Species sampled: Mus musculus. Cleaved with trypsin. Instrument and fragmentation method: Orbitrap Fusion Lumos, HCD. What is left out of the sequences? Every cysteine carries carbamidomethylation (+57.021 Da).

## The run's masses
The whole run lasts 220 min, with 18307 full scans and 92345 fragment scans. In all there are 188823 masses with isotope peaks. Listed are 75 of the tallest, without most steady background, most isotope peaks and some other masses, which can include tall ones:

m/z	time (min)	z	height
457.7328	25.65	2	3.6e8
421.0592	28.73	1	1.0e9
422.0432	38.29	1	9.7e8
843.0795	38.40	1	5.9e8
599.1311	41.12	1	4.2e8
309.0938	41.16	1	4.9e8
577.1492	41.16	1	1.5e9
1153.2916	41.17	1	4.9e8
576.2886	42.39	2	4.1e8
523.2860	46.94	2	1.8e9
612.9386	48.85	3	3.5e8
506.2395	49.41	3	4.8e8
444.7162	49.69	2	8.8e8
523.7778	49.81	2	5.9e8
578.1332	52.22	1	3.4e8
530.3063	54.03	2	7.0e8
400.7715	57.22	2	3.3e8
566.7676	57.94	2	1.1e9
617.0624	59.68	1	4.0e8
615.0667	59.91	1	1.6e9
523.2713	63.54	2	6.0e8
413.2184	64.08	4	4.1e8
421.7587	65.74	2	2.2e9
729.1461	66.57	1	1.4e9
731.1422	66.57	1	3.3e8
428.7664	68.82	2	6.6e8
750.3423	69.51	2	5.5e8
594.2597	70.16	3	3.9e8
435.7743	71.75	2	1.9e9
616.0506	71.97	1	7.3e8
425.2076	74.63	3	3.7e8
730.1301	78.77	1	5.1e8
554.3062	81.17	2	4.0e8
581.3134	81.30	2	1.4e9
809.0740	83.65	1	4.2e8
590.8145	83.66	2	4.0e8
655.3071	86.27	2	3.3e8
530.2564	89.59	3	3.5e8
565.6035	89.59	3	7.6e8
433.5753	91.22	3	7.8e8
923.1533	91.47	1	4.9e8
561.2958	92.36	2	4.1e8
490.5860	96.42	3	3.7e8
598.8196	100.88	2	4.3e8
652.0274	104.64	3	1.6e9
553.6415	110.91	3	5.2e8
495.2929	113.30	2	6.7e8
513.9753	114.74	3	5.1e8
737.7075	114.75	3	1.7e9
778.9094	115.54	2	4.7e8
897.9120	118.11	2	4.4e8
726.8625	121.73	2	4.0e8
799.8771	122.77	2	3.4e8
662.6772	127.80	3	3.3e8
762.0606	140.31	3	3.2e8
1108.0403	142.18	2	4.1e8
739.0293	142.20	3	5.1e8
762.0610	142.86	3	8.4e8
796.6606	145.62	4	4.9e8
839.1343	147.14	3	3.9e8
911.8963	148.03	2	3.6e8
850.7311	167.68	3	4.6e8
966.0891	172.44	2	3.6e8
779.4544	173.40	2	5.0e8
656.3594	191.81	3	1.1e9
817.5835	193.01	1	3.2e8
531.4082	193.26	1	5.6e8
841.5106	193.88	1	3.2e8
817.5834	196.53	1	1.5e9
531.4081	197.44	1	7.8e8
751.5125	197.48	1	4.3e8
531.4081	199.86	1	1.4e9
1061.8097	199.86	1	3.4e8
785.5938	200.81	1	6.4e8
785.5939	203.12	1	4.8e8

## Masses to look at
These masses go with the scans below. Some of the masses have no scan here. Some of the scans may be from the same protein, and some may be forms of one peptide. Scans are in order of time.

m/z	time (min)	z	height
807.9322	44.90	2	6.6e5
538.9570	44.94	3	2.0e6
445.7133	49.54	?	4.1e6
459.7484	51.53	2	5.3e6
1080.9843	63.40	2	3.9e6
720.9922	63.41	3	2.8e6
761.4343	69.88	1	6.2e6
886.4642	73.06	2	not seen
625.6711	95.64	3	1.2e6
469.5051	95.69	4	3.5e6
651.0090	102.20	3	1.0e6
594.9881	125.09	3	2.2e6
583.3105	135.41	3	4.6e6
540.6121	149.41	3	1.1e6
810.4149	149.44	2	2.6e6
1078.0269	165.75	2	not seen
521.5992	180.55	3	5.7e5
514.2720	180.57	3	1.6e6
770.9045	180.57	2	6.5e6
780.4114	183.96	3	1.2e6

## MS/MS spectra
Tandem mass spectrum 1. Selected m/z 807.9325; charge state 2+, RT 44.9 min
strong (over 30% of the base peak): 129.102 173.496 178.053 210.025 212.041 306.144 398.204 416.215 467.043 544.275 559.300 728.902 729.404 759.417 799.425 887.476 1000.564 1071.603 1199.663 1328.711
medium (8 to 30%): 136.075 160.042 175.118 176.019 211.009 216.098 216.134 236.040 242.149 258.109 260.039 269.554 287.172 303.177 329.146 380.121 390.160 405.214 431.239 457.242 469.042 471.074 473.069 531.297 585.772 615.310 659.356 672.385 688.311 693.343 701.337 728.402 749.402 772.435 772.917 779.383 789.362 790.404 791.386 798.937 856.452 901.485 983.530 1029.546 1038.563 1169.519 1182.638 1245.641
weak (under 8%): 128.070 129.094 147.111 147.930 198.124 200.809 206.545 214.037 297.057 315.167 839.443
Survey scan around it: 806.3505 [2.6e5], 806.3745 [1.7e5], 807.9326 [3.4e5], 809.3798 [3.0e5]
Fragment annotation:
m/z 175.12: y_1
m/z 198.12: internal-SK-H2O
m/z 216.10: internal-QS
m/z 216.13: internal-SK
m/z 258.11: internal-EQ
m/z 287.17: b_3
m/z 303.18: y_2
m/z 329.15: internal-EQA
m/z 398.20: b_4-H2O
m/z 416.22: b_4
m/z 431.24: y_3
m/z 457.24: internal-KEQA
m/z 544.28: b_5
m/z 559.30: y_4
m/z 615.31: b_6
m/z 672.39: y_5
m/z 728.40: b_7
m/z 728.90: y_12^2
m/z 729.40: y_12^2+i
m/z 759.42: y_6
m/z 798.94: prec-H2O^2
m/z 799.43: prec-NH3^2
m/z 839.44: b_8-NH3
m/z 856.45: b_8
m/z 887.48: y_7
m/z 983.53: y_8-NH3
m/z 1000.56: y_8
m/z 1038.56: b_10-H2O
m/z 1071.60: y_9
m/z 1182.64: y_10-NH3
m/z 1199.66: y_10
m/z 1328.71: y_11
Putative peptide: ASKEQALQSLQQQR
Est. probability: 99%
From: Early endosome antigen 1 (Eea1, Q8BL66)

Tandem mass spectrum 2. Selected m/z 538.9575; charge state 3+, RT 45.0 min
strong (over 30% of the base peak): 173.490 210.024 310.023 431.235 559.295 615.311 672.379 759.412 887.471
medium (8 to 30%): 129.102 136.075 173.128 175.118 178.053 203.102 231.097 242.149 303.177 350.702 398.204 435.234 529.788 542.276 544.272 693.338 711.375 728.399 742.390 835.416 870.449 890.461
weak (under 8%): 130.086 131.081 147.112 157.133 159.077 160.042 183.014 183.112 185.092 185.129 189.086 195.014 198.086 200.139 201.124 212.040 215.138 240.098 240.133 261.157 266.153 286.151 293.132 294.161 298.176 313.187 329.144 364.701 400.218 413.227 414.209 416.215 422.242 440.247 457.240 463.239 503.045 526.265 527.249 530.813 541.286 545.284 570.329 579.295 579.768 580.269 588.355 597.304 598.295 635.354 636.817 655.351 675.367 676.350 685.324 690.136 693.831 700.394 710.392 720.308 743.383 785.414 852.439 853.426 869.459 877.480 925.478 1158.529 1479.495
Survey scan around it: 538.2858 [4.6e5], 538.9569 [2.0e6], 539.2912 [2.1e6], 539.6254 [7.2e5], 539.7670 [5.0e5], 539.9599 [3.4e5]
Same neutral mass as scan 1, in a different charge state and at about the same time. The peaks in common include scan 1's b_7, y_1, y_2, y_3, y_4, y_5, y_6 and y_7.
Fragment annotation:
m/z 131.08: a_2
m/z 157.13: internal-AL-CO
m/z 159.08: b_2
m/z 173.13: internal-SL-CO
m/z 175.12: y_1
m/z 183.11: internal-SL-H2O
m/z 185.13: internal-AL
m/z 201.12: internal-SL
m/z 242.15: internal-LQ
m/z 286.15: y_2-NH3
m/z 303.18: y_2
m/z 313.19: internal-QAL
m/z 329.14: internal-EQA
m/z 364.70: b_7^2
m/z 398.20: b_4-H2O
m/z 400.22: internal-ALQS
m/z 413.23: y_3-H2O
m/z 414.21: y_3-NH3
m/z 416.22: b_4
m/z 431.24: y_3
m/z 435.23: y_7-H2O^2
m/z 457.24: internal-KEQA
m/z 463.24: b_9-H2O^2
m/z 526.27: b_5-H2O
m/z 527.25: b_5-NH3
m/z 541.29: y_4-H2O
m/z 544.27: b_5
m/z 559.30: y_4
m/z 597.30: b_6-H2O
m/z 615.31: b_6
m/z 655.35: y_5-NH3
m/z 672.38: y_5
m/z 710.39: b_7-H2O
m/z 711.38: b_7-NH3
m/z 728.40: b_7
m/z 742.39: y_6-NH3
m/z 759.41: y_6
m/z 869.46: y_7-H2O
m/z 870.45: y_7-NH3
m/z 887.47: y_7
m/z 925.48: b_9-H2O
Putative peptide: ASKEQALQSLQQQR
Est. probability: 99%
From: Early endosome antigen 1 (Eea1, Q8BL66)

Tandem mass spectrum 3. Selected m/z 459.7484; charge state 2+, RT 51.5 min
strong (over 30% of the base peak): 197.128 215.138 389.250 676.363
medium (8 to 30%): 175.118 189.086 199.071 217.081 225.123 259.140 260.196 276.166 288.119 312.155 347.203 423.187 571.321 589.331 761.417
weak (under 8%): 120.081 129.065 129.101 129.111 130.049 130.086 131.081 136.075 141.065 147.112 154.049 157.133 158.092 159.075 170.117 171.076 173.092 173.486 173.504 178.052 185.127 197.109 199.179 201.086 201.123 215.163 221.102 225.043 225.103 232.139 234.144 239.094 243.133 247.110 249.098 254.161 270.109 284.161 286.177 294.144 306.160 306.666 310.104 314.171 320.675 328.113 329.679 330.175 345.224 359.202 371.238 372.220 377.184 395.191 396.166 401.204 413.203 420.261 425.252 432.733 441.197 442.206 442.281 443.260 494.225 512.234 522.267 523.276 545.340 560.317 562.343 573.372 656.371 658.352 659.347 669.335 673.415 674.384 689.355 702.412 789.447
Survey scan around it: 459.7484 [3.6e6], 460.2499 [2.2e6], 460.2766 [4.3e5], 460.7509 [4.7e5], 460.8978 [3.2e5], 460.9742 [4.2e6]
Fragment annotation:
m/z 157.13: internal-AL-CO
m/z 158.09: y_1-NH3
m/z 173.09: internal-EA-CO
m/z 175.12: y_1
m/z 185.13: internal-AL
m/z 189.09: internal-SE-CO
m/z 199.07: internal-SE-H2O
m/z 201.09: internal-EA
m/z 201.12: internal-LS
m/z 215.14: a_2
m/z 217.08: internal-SE
m/z 225.12: b_2-H2O
m/z 243.13: b_2
m/z 259.14: y_2-NH3
m/z 270.11: internal-SEA-H2O
m/z 276.17: y_2
m/z 286.18: internal-ALT
m/z 288.12: internal-SEA
m/z 312.16: b_3-H2O
m/z 314.17: internal-EAL
m/z 329.68: y_6-H2O^2
m/z 330.18: y_6-NH3^2
m/z 371.24: y_3-H2O
m/z 372.22: y_3-NH3
m/z 389.25: y_3
m/z 401.20: internal-LSEA
m/z 441.20: b_4-H2O
m/z 442.28: y_4-H2O
m/z 443.26: y_4-NH3
m/z 512.23: b_5-H2O
m/z 571.32: y_5-H2O
m/z 589.33: y_5
m/z 658.35: y_6-H2O
m/z 676.36: y_6
m/z 789.45: y_7
Putative peptide: ELSEALTR
Est. probability: 90%

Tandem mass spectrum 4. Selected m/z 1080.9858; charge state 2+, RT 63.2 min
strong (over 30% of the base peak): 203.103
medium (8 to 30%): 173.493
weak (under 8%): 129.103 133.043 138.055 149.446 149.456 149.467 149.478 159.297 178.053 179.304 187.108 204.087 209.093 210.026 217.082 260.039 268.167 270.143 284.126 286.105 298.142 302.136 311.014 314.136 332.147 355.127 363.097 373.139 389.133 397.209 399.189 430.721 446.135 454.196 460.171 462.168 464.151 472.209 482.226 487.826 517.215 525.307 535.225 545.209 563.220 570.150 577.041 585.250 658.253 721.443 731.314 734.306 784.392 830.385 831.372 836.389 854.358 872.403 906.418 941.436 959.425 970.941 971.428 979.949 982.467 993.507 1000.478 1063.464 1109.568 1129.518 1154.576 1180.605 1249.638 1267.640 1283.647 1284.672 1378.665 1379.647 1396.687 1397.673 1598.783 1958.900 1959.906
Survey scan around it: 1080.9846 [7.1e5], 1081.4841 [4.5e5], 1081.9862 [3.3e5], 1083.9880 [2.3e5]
Fragment annotation:
m/z 133.04: Imm-C(cam)
m/z 187.11: b_2
m/z 203.10: y_2
m/z 268.17: internal-PAV
m/z 284.13: b_3-H2O
m/z 302.14: b_3
m/z 314.14: y_3-H2O
m/z 332.15: y_3
m/z 373.14: internal-DADA
m/z 389.13: internal-SDAD
m/z 399.19: internal-PVSD
m/z 462.17: b_4
m/z 464.15: internal-SDCT
m/z 472.21: y_5-H2O
m/z 525.31: internal-PAVEK
m/z 535.23: a_5
m/z 545.21: b_5-H2O
m/z 563.22: b_5
m/z 731.31: b_7
m/z 830.39: b_8
m/z 836.39: b_16^2
m/z 906.42: b_18-H2O^2
m/z 959.43: b_9
m/z 970.94: b_19-H2O^2
m/z 971.43: b_19-NH3^2
m/z 979.95: b_19^2
m/z 1283.65: b_12
m/z 1598.78: y_16
m/z 1958.90: b_19
m/z 1959.91: b_19+i
Putative peptide: VSDCTPAVEKPVSDADASEPS
Est. probability: 99%
From: Golgi reassembly-stacking protein 2 (Gorasp2, Q99JX3)

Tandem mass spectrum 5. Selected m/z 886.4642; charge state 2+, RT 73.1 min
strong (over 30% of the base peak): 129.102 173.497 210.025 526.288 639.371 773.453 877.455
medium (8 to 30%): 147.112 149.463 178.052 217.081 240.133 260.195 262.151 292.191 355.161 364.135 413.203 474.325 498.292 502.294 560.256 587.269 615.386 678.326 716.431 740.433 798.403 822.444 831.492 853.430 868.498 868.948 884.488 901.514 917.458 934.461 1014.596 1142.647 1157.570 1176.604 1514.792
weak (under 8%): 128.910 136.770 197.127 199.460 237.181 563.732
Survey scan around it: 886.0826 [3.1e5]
Fragment annotation:
m/z 129.10: y_1-H2O
m/z 147.11: y_1
m/z 240.13: b_2-H2O
m/z 260.20: y_2
m/z 355.16: b_3-H2O
m/z 502.29: y_4
m/z 615.39: y_5
m/z 716.43: y_6
m/z 773.45: y_7
m/z 877.46: prec-H2O^2
m/z 884.49: y_8-NH3
m/z 901.51: y_8
m/z 1014.60: y_9
m/z 1142.65: y_10
m/z 1514.79: y_13
Putative peptide: EKDEQQLQGTINQLK
Est. probability: 99%
From: Early endosome antigen 1 (Eea1, Q8BL66)

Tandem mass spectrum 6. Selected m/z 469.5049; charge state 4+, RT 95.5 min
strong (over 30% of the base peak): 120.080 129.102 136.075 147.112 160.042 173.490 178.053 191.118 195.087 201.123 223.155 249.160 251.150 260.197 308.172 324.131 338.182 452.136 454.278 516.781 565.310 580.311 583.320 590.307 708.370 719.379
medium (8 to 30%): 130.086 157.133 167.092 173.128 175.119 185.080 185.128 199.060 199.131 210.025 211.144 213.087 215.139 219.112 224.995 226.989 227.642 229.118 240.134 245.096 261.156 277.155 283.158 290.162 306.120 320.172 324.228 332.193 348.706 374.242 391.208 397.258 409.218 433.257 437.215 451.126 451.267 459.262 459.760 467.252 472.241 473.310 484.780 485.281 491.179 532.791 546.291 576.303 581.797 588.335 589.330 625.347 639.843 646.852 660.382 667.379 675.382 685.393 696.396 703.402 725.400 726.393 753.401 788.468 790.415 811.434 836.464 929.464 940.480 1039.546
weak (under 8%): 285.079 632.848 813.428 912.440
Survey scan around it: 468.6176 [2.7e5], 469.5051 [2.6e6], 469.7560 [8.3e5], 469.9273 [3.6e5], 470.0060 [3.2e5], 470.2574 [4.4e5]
Fragment annotation:
m/z 129.10: y_1-H2O
m/z 130.09: y_1-NH3
m/z 147.11: y_1
m/z 199.13: y_3^2
m/z 223.16: a_2
m/z 227.64: y_4^2
m/z 251.15: b_2
m/z 260.20: y_2
m/z 283.16: y_5-H2O^2
m/z 306.12: internal-EGH-H2O
m/z 308.17: internal-GHI
m/z 320.17: b_3-H2O
m/z 324.13: internal-EGH
m/z 338.18: b_3
m/z 348.71: y_6^2
m/z 397.26: y_3
m/z 433.26: b_4-H2O
m/z 437.22: internal-LEGH
m/z 451.27: b_4
m/z 454.28: y_4
m/z 459.26: b_8-H2O^2
m/z 459.76: b_8-NH3^2
m/z 472.24: internal-KVED
m/z 532.79: b_9^2
m/z 565.31: y_5-H2O
m/z 580.31: b_5
m/z 581.80: b_10-NH3^2
m/z 583.32: y_5
m/z 590.31: b_10^2
m/z 639.84: y_11-NH3^2
m/z 646.85: b_11^2
m/z 696.40: y_6
m/z 708.37: b_6
m/z 811.43: y_7
m/z 836.46: b_7
m/z 940.48: y_8
m/z 1039.55: y_9
Putative peptide: HLSLEQKVEDLEGHIK
Est. probability: 99%
From: Early endosome antigen 1 (Eea1, Q8BL66)

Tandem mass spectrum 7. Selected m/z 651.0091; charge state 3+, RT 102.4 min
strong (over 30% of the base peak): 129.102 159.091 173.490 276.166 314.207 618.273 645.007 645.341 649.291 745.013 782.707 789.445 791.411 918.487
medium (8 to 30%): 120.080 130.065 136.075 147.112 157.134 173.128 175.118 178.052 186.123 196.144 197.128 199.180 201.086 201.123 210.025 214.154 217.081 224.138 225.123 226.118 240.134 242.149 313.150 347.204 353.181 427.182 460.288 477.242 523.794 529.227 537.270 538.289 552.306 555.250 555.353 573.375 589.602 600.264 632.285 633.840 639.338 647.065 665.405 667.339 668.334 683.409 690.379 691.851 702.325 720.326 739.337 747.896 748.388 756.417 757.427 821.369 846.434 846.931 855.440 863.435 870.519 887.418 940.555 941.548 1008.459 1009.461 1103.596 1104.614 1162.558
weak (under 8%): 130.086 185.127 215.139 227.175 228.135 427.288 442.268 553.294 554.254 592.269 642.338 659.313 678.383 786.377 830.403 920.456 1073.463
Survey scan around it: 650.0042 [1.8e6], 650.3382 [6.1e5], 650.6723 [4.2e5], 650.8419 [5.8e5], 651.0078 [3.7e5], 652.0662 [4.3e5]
Fragment annotation:
m/z 136.08: Imm-Y
m/z 175.12: y_1
m/z 214.15: a_2
m/z 224.14: b_2-H2O
m/z 225.12: b_2-NH3
m/z 242.15: b_2
m/z 276.17: y_2
m/z 347.20: y_3
m/z 353.18: b_3-NH3
m/z 460.29: y_4
m/z 523.79: y_9^2
m/z 552.31: y_10^2
m/z 554.25: b_5-H2O
m/z 555.35: y_5-H2O
m/z 573.38: y_5
m/z 633.84: y_11^2
m/z 645.01: prec-H2O^3
m/z 645.34: prec-NH3^3
m/z 667.34: b_6-H2O
m/z 668.33: b_6-NH3
m/z 690.38: y_12^2
m/z 747.90: y_13^2
m/z 789.45: y_7
m/z 791.41: y_14^2
m/z 830.40: b_7-H2O
m/z 846.43: y_15-H2O^2
m/z 846.93: y_15-NH3^2
m/z 855.44: y_15^2
m/z 887.42: b_8-H2O
m/z 918.49: y_8
m/z 1103.60: y_10
m/z 1162.56: b_10
Putative peptide: QLQSDLYGKESELLATR
Est. probability: 99%
From: Early endosome antigen 1 (Eea1, Q8BL66)

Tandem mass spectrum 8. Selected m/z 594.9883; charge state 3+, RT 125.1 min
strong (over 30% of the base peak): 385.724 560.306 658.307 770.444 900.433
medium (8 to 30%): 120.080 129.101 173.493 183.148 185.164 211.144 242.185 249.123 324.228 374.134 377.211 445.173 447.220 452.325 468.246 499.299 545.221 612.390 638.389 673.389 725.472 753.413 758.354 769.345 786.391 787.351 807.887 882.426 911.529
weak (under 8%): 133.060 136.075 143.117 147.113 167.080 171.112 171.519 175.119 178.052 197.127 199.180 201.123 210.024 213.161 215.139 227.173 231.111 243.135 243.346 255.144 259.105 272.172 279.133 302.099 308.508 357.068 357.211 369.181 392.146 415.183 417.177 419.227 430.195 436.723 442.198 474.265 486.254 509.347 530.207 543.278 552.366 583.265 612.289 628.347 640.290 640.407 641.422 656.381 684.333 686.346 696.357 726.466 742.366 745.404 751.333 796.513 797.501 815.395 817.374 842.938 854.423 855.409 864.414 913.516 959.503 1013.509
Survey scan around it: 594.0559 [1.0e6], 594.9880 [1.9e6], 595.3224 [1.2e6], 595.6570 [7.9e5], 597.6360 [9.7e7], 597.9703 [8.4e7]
Fragment annotation:
m/z 133.06: y_1
m/z 183.15: internal-LP-CO
m/z 211.14: internal-LP
m/z 215.14: a_2
m/z 242.19: internal-LK
m/z 243.14: b_2
m/z 302.10: y_3-NH3
m/z 324.23: internal-LLP
m/z 357.21: internal-LKD
m/z 377.21: y_7-NH3^2
m/z 385.72: y_7^2
m/z 415.18: internal-N(+0.98)GEL
m/z 430.20: y_4-NH3
m/z 447.22: y_4
m/z 452.33: internal-PILK
m/z 468.25: b_4-H2O
m/z 486.25: b_4
m/z 509.35: internal-PILKG
m/z 543.28: y_5-NH3
m/z 560.31: y_5
m/z 638.39: internal-PILKGE
m/z 640.29: b_6-H2O
m/z 658.31: b_6
m/z 673.39: y_6
m/z 753.41: y_7-NH3
m/z 769.35: b_7-H2O
m/z 770.44: y_7
m/z 787.35: b_7
m/z 882.43: b_8-H2O
m/z 900.43: b_8
m/z 1013.51: b_9
Putative peptide: ELKDN(+0.98)GELLPILKGEN
Est. probability: 98%
From: Glutaredoxin-3 (Glrx3, Q9CQM9)

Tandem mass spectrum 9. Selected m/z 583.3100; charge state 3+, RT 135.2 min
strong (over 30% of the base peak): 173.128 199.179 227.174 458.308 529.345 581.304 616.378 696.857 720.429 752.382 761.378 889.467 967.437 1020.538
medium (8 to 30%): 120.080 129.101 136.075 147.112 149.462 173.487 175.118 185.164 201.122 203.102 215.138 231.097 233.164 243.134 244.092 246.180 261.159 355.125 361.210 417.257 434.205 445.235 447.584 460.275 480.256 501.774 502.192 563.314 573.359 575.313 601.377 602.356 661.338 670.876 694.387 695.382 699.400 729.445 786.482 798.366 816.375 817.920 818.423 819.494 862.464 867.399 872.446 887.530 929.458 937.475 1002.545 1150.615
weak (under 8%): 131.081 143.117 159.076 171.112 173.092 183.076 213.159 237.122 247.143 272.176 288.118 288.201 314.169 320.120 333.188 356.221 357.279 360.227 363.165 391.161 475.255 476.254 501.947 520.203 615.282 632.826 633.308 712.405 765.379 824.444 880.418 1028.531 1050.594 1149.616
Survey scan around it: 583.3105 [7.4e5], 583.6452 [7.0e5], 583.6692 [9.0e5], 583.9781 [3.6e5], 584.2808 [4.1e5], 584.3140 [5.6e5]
Fragment annotation:
m/z 120.08: Imm-F
m/z 129.10: y_1-H2O
m/z 147.11: y_1
m/z 199.18: a_2
m/z 227.17: b_2
m/z 244.09: internal-AGD
m/z 314.17: internal-LEA
m/z 356.22: b_3
m/z 391.16: internal-AGDF
m/z 417.26: y_3
m/z 445.24: y_7^2
m/z 501.77: y_8^2
m/z 575.31: y_9^2
m/z 601.38: y_5
m/z 632.83: y_10^2
m/z 661.34: y_11^2
m/z 696.86: y_12^2
m/z 712.41: y_6-NH3
m/z 729.45: y_6
m/z 752.38: y_13-H2O^2
m/z 761.38: y_13^2
m/z 817.92: y_14^2
m/z 818.42: y_14^2+i
m/z 872.45: y_7-NH3
m/z 889.47: y_7
m/z 1002.55: y_8
m/z 1149.62: y_9
m/z 1150.62: y_9+i
Putative peptide: LLEAGDFICQALNRK
Est. probability: 99%
From: Hydroxymethylglutaryl-CoA lyase, mitochondrial (Hmgcl, P38060)

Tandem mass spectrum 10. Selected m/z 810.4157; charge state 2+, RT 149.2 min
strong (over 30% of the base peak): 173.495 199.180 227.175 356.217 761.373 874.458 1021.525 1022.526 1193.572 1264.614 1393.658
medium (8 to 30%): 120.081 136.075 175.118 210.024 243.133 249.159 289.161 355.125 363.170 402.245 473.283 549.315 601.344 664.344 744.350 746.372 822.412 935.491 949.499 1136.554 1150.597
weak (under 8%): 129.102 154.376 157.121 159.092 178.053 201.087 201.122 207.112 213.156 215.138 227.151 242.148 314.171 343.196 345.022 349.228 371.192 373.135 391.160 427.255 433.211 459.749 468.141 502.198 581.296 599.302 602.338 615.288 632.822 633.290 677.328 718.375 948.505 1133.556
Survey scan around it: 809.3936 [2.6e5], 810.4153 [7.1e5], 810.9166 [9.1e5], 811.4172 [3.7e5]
Relative to scan 9, the neutral mass is about 128.09 Da lighter. Shared peaks include that scan's b_2 and b_3. Shifted by that mass: that scan's y_3 to 289.16 (y_2 here), y_5 to 473.28 (y_4 here), y_6 to 601.34 (y_5 here), y_7 to 761.37 (y_6 here), y_8 to 874.46 (y_7 here).
Fragment annotation:
m/z 120.08: Imm-F
m/z 175.12: y_1
m/z 199.18: a_2
m/z 201.09: internal-EA
m/z 215.14: internal-LE-CO
m/z 227.18: b_2
m/z 243.13: internal-LE
m/z 289.16: y_2
m/z 314.17: internal-LEA
m/z 356.22: b_3
m/z 371.19: internal-LEAG
m/z 373.14: internal-EAGD
m/z 391.16: internal-AGDF
m/z 402.25: y_3
m/z 427.26: b_4
m/z 433.21: internal-GDFI
m/z 473.28: y_4
m/z 581.30: b_6-H2O
m/z 599.30: b_6
m/z 601.34: y_5
m/z 718.38: a_7
m/z 744.35: y_6-NH3
m/z 746.37: b_7
m/z 761.37: y_6
m/z 874.46: y_7
m/z 1021.53: y_8
m/z 1022.53: y_8+i
m/z 1136.55: y_9
m/z 1193.57: y_10
m/z 1264.61: y_11
m/z 1393.66: y_12
Putative peptide: LLEAGDFICQALNR
Est. probability: 99%
From: Hydroxymethylglutaryl-CoA lyase, mitochondrial (Hmgcl, P38060)

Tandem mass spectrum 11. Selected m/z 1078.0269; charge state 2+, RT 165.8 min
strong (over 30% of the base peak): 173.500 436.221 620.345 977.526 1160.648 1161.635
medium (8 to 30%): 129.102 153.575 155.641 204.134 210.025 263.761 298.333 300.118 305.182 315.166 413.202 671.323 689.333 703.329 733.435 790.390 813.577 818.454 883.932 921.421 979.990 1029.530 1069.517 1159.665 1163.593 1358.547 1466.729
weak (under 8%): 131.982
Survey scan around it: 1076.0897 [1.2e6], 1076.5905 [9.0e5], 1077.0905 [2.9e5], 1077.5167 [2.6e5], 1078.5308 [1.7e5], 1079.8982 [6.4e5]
Fragment annotation:
m/z 129.10: y_1-H2O
m/z 204.13: y_2
m/z 305.18: y_3
m/z 315.17: b_3
m/z 436.22: y_4
m/z 620.35: y_6
m/z 671.32: b_6-H2O
m/z 689.33: b_6
m/z 733.44: y_7
m/z 790.39: b_7
m/z 921.42: b_8
m/z 1069.52: prec-NH3^2
m/z 1163.59: y_11
m/z 1466.73: y_14
Putative peptide: KADCTITMADSDLLALMTGK
Est. probability: 99%
From: Sterol carrier protein 2 (Scp2, P32020)

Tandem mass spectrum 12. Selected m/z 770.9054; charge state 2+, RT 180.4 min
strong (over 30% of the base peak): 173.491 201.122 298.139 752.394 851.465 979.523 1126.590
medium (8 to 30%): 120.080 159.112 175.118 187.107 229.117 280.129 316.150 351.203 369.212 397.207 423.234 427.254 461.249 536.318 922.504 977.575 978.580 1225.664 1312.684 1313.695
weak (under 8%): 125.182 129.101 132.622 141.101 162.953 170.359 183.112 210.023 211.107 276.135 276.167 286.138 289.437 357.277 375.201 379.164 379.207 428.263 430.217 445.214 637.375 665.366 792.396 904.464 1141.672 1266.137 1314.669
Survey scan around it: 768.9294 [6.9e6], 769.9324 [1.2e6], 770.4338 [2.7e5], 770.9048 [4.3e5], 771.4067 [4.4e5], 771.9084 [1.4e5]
Fragment annotation:
m/z 120.08: Imm-F
m/z 159.11: internal-VS-CO
m/z 175.12: y_1
m/z 187.11: internal-VS
m/z 201.12: a_2
m/z 211.11: b_2-H2O
m/z 229.12: b_2
m/z 276.14: internal-FGA
m/z 276.17: y_2
m/z 298.14: b_3-H2O
m/z 316.15: b_3
m/z 375.20: internal-VFGA
m/z 397.21: b_4-H2O
m/z 423.23: y_3
m/z 536.32: y_4
m/z 665.37: y_5
m/z 752.39: y_6
m/z 851.47: y_7
m/z 922.50: y_8
m/z 979.52: y_9
m/z 1126.59: y_10
m/z 1225.66: y_11
m/z 1312.68: y_12
m/z 1313.70: y_12+i
Putative peptide: EVSVFGAVSELFTR
Est. probability: 99%
From: Hydroxymethylglutaryl-CoA lyase, mitochondrial (Hmgcl, P38060)

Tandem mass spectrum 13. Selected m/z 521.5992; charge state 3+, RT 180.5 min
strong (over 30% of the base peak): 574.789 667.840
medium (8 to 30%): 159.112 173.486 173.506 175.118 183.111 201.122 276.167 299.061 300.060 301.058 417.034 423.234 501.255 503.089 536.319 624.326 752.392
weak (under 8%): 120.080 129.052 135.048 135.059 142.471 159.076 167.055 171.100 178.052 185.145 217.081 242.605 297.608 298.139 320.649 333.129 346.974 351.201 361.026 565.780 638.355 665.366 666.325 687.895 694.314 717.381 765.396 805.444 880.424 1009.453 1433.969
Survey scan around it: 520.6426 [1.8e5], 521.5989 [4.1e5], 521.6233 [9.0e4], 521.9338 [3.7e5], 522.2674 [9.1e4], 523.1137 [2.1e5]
Fragment annotation: -
Putative peptide: none found

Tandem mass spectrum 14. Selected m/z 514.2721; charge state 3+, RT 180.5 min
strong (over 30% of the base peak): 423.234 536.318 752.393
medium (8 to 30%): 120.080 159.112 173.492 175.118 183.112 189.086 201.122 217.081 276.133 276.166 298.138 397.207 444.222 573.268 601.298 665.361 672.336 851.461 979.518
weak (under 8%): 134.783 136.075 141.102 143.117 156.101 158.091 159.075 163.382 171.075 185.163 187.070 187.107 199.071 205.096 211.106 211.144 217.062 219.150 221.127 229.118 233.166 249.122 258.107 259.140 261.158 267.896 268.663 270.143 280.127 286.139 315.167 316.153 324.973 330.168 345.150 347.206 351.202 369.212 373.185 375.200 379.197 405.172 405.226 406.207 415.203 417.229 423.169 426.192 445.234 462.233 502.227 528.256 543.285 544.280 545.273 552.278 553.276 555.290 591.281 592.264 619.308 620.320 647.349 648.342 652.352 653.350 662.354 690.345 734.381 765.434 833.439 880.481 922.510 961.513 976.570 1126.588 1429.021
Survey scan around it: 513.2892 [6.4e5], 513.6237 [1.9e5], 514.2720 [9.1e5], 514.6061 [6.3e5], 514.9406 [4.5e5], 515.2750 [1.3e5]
Same neutral mass as scan 12, in a different charge state and at about the same time. Recurring here: that scan's y_2, y_3, y_4, y_5, y_6, y_7, y_9 and y_10.
Fragment annotation:
m/z 120.08: Imm-F
m/z 158.09: y_1-NH3
m/z 159.11: internal-VS-CO
m/z 175.12: y_1
m/z 187.11: internal-VS
m/z 189.09: internal-SE-CO
m/z 199.07: internal-SE-H2O
m/z 201.12: a_2
m/z 205.10: internal-FG
m/z 211.11: b_2-H2O
m/z 217.08: internal-SE
m/z 221.13: internal-FT-CO
m/z 229.12: b_2
m/z 233.17: internal-LF-CO
m/z 249.12: internal-FT
m/z 259.14: y_2-NH3
m/z 261.16: internal-LF
m/z 268.66: y_4^2
m/z 276.13: internal-FGA
m/z 276.17: y_2
m/z 298.14: b_3-H2O
m/z 315.17: internal-GAVS
m/z 316.15: b_3
m/z 330.17: internal-SEL
m/z 375.20: internal-VFGA
m/z 397.21: b_4-H2O
m/z 405.23: y_3-H2O
m/z 406.21: y_3-NH3
m/z 417.23: y_7-H2O^2
m/z 423.23: y_3
m/z 536.32: y_4
m/z 544.28: b_5-H2O
m/z 555.29: y_10-NH3^2
m/z 601.30: b_6-H2O
m/z 619.31: b_6
m/z 647.35: y_5-H2O
m/z 662.35: a_7
m/z 665.36: y_5
m/z 672.34: b_7-H2O
m/z 690.35: b_7
m/z 734.38: y_6-H2O
m/z 752.39: y_6
m/z 851.46: y_7
m/z 961.51: y_9-H2O
m/z 979.52: y_9
m/z 1126.59: y_10
Putative peptide: EVSVFGAVSELFTR
Est. probability: 99%
From: Hydroxymethylglutaryl-CoA lyase, mitochondrial (Hmgcl, P38060)

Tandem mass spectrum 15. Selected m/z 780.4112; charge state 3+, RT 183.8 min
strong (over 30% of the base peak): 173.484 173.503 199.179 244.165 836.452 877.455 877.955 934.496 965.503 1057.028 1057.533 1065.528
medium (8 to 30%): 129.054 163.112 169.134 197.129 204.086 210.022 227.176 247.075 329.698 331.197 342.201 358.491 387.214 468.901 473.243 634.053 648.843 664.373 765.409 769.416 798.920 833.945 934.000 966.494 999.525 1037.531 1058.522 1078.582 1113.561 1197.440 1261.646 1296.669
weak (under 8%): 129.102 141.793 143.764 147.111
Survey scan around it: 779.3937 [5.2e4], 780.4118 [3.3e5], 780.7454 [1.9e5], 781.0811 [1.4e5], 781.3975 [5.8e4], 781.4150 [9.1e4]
Fragment annotation: -
Putative peptide: no confident match

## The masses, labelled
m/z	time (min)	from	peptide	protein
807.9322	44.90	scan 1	ASKEQALQSLQQQR	Eea1
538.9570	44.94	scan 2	ASKEQALQSLQQQR	Eea1
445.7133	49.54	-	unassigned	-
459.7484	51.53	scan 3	ELSEALTR	-
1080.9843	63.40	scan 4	VSDCTPAVEKPVSDADASEPS	Gorasp2
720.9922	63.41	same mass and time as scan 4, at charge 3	VSDCTPAVEKPVSDADASEPS	Gorasp2
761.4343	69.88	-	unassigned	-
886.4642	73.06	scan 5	EKDEQQLQGTINQLK	Eea1
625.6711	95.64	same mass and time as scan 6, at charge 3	HLSLEQKVEDLEGHIK	Eea1
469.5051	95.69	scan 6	HLSLEQKVEDLEGHIK	Eea1
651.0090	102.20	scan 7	QLQSDLYGKESELLATR	Eea1
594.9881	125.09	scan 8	ELKDN(+0.98)GELLPILKGEN	Glrx3
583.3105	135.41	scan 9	LLEAGDFICQALNRK	Hmgcl
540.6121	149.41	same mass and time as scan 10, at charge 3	LLEAGDFICQALNR	Hmgcl
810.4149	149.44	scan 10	LLEAGDFICQALNR	Hmgcl
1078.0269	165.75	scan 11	KADCTITMADSDLLALMTGK	Scp2
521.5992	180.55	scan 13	unassigned	-
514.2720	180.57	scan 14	EVSVFGAVSELFTR	Hmgcl
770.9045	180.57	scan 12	EVSVFGAVSELFTR	Hmgcl
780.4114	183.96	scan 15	unassigned	-

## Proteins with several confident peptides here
- Scans 1, 2, 5, 6 and 7: 4 peptides of Early endosome antigen 1 (Eea1, Q8BL66). These scans cover residues 718-733, 744-757, 951-965 and 1030-1046 of its 1411 residues.
- Scans 9, 10, 12 and 14: 3 peptides of Hydroxymethylglutaryl-CoA lyase, mitochondrial (Hmgcl, P38060). These scans cover residues 123-136 and 299-313 of its 325 residues.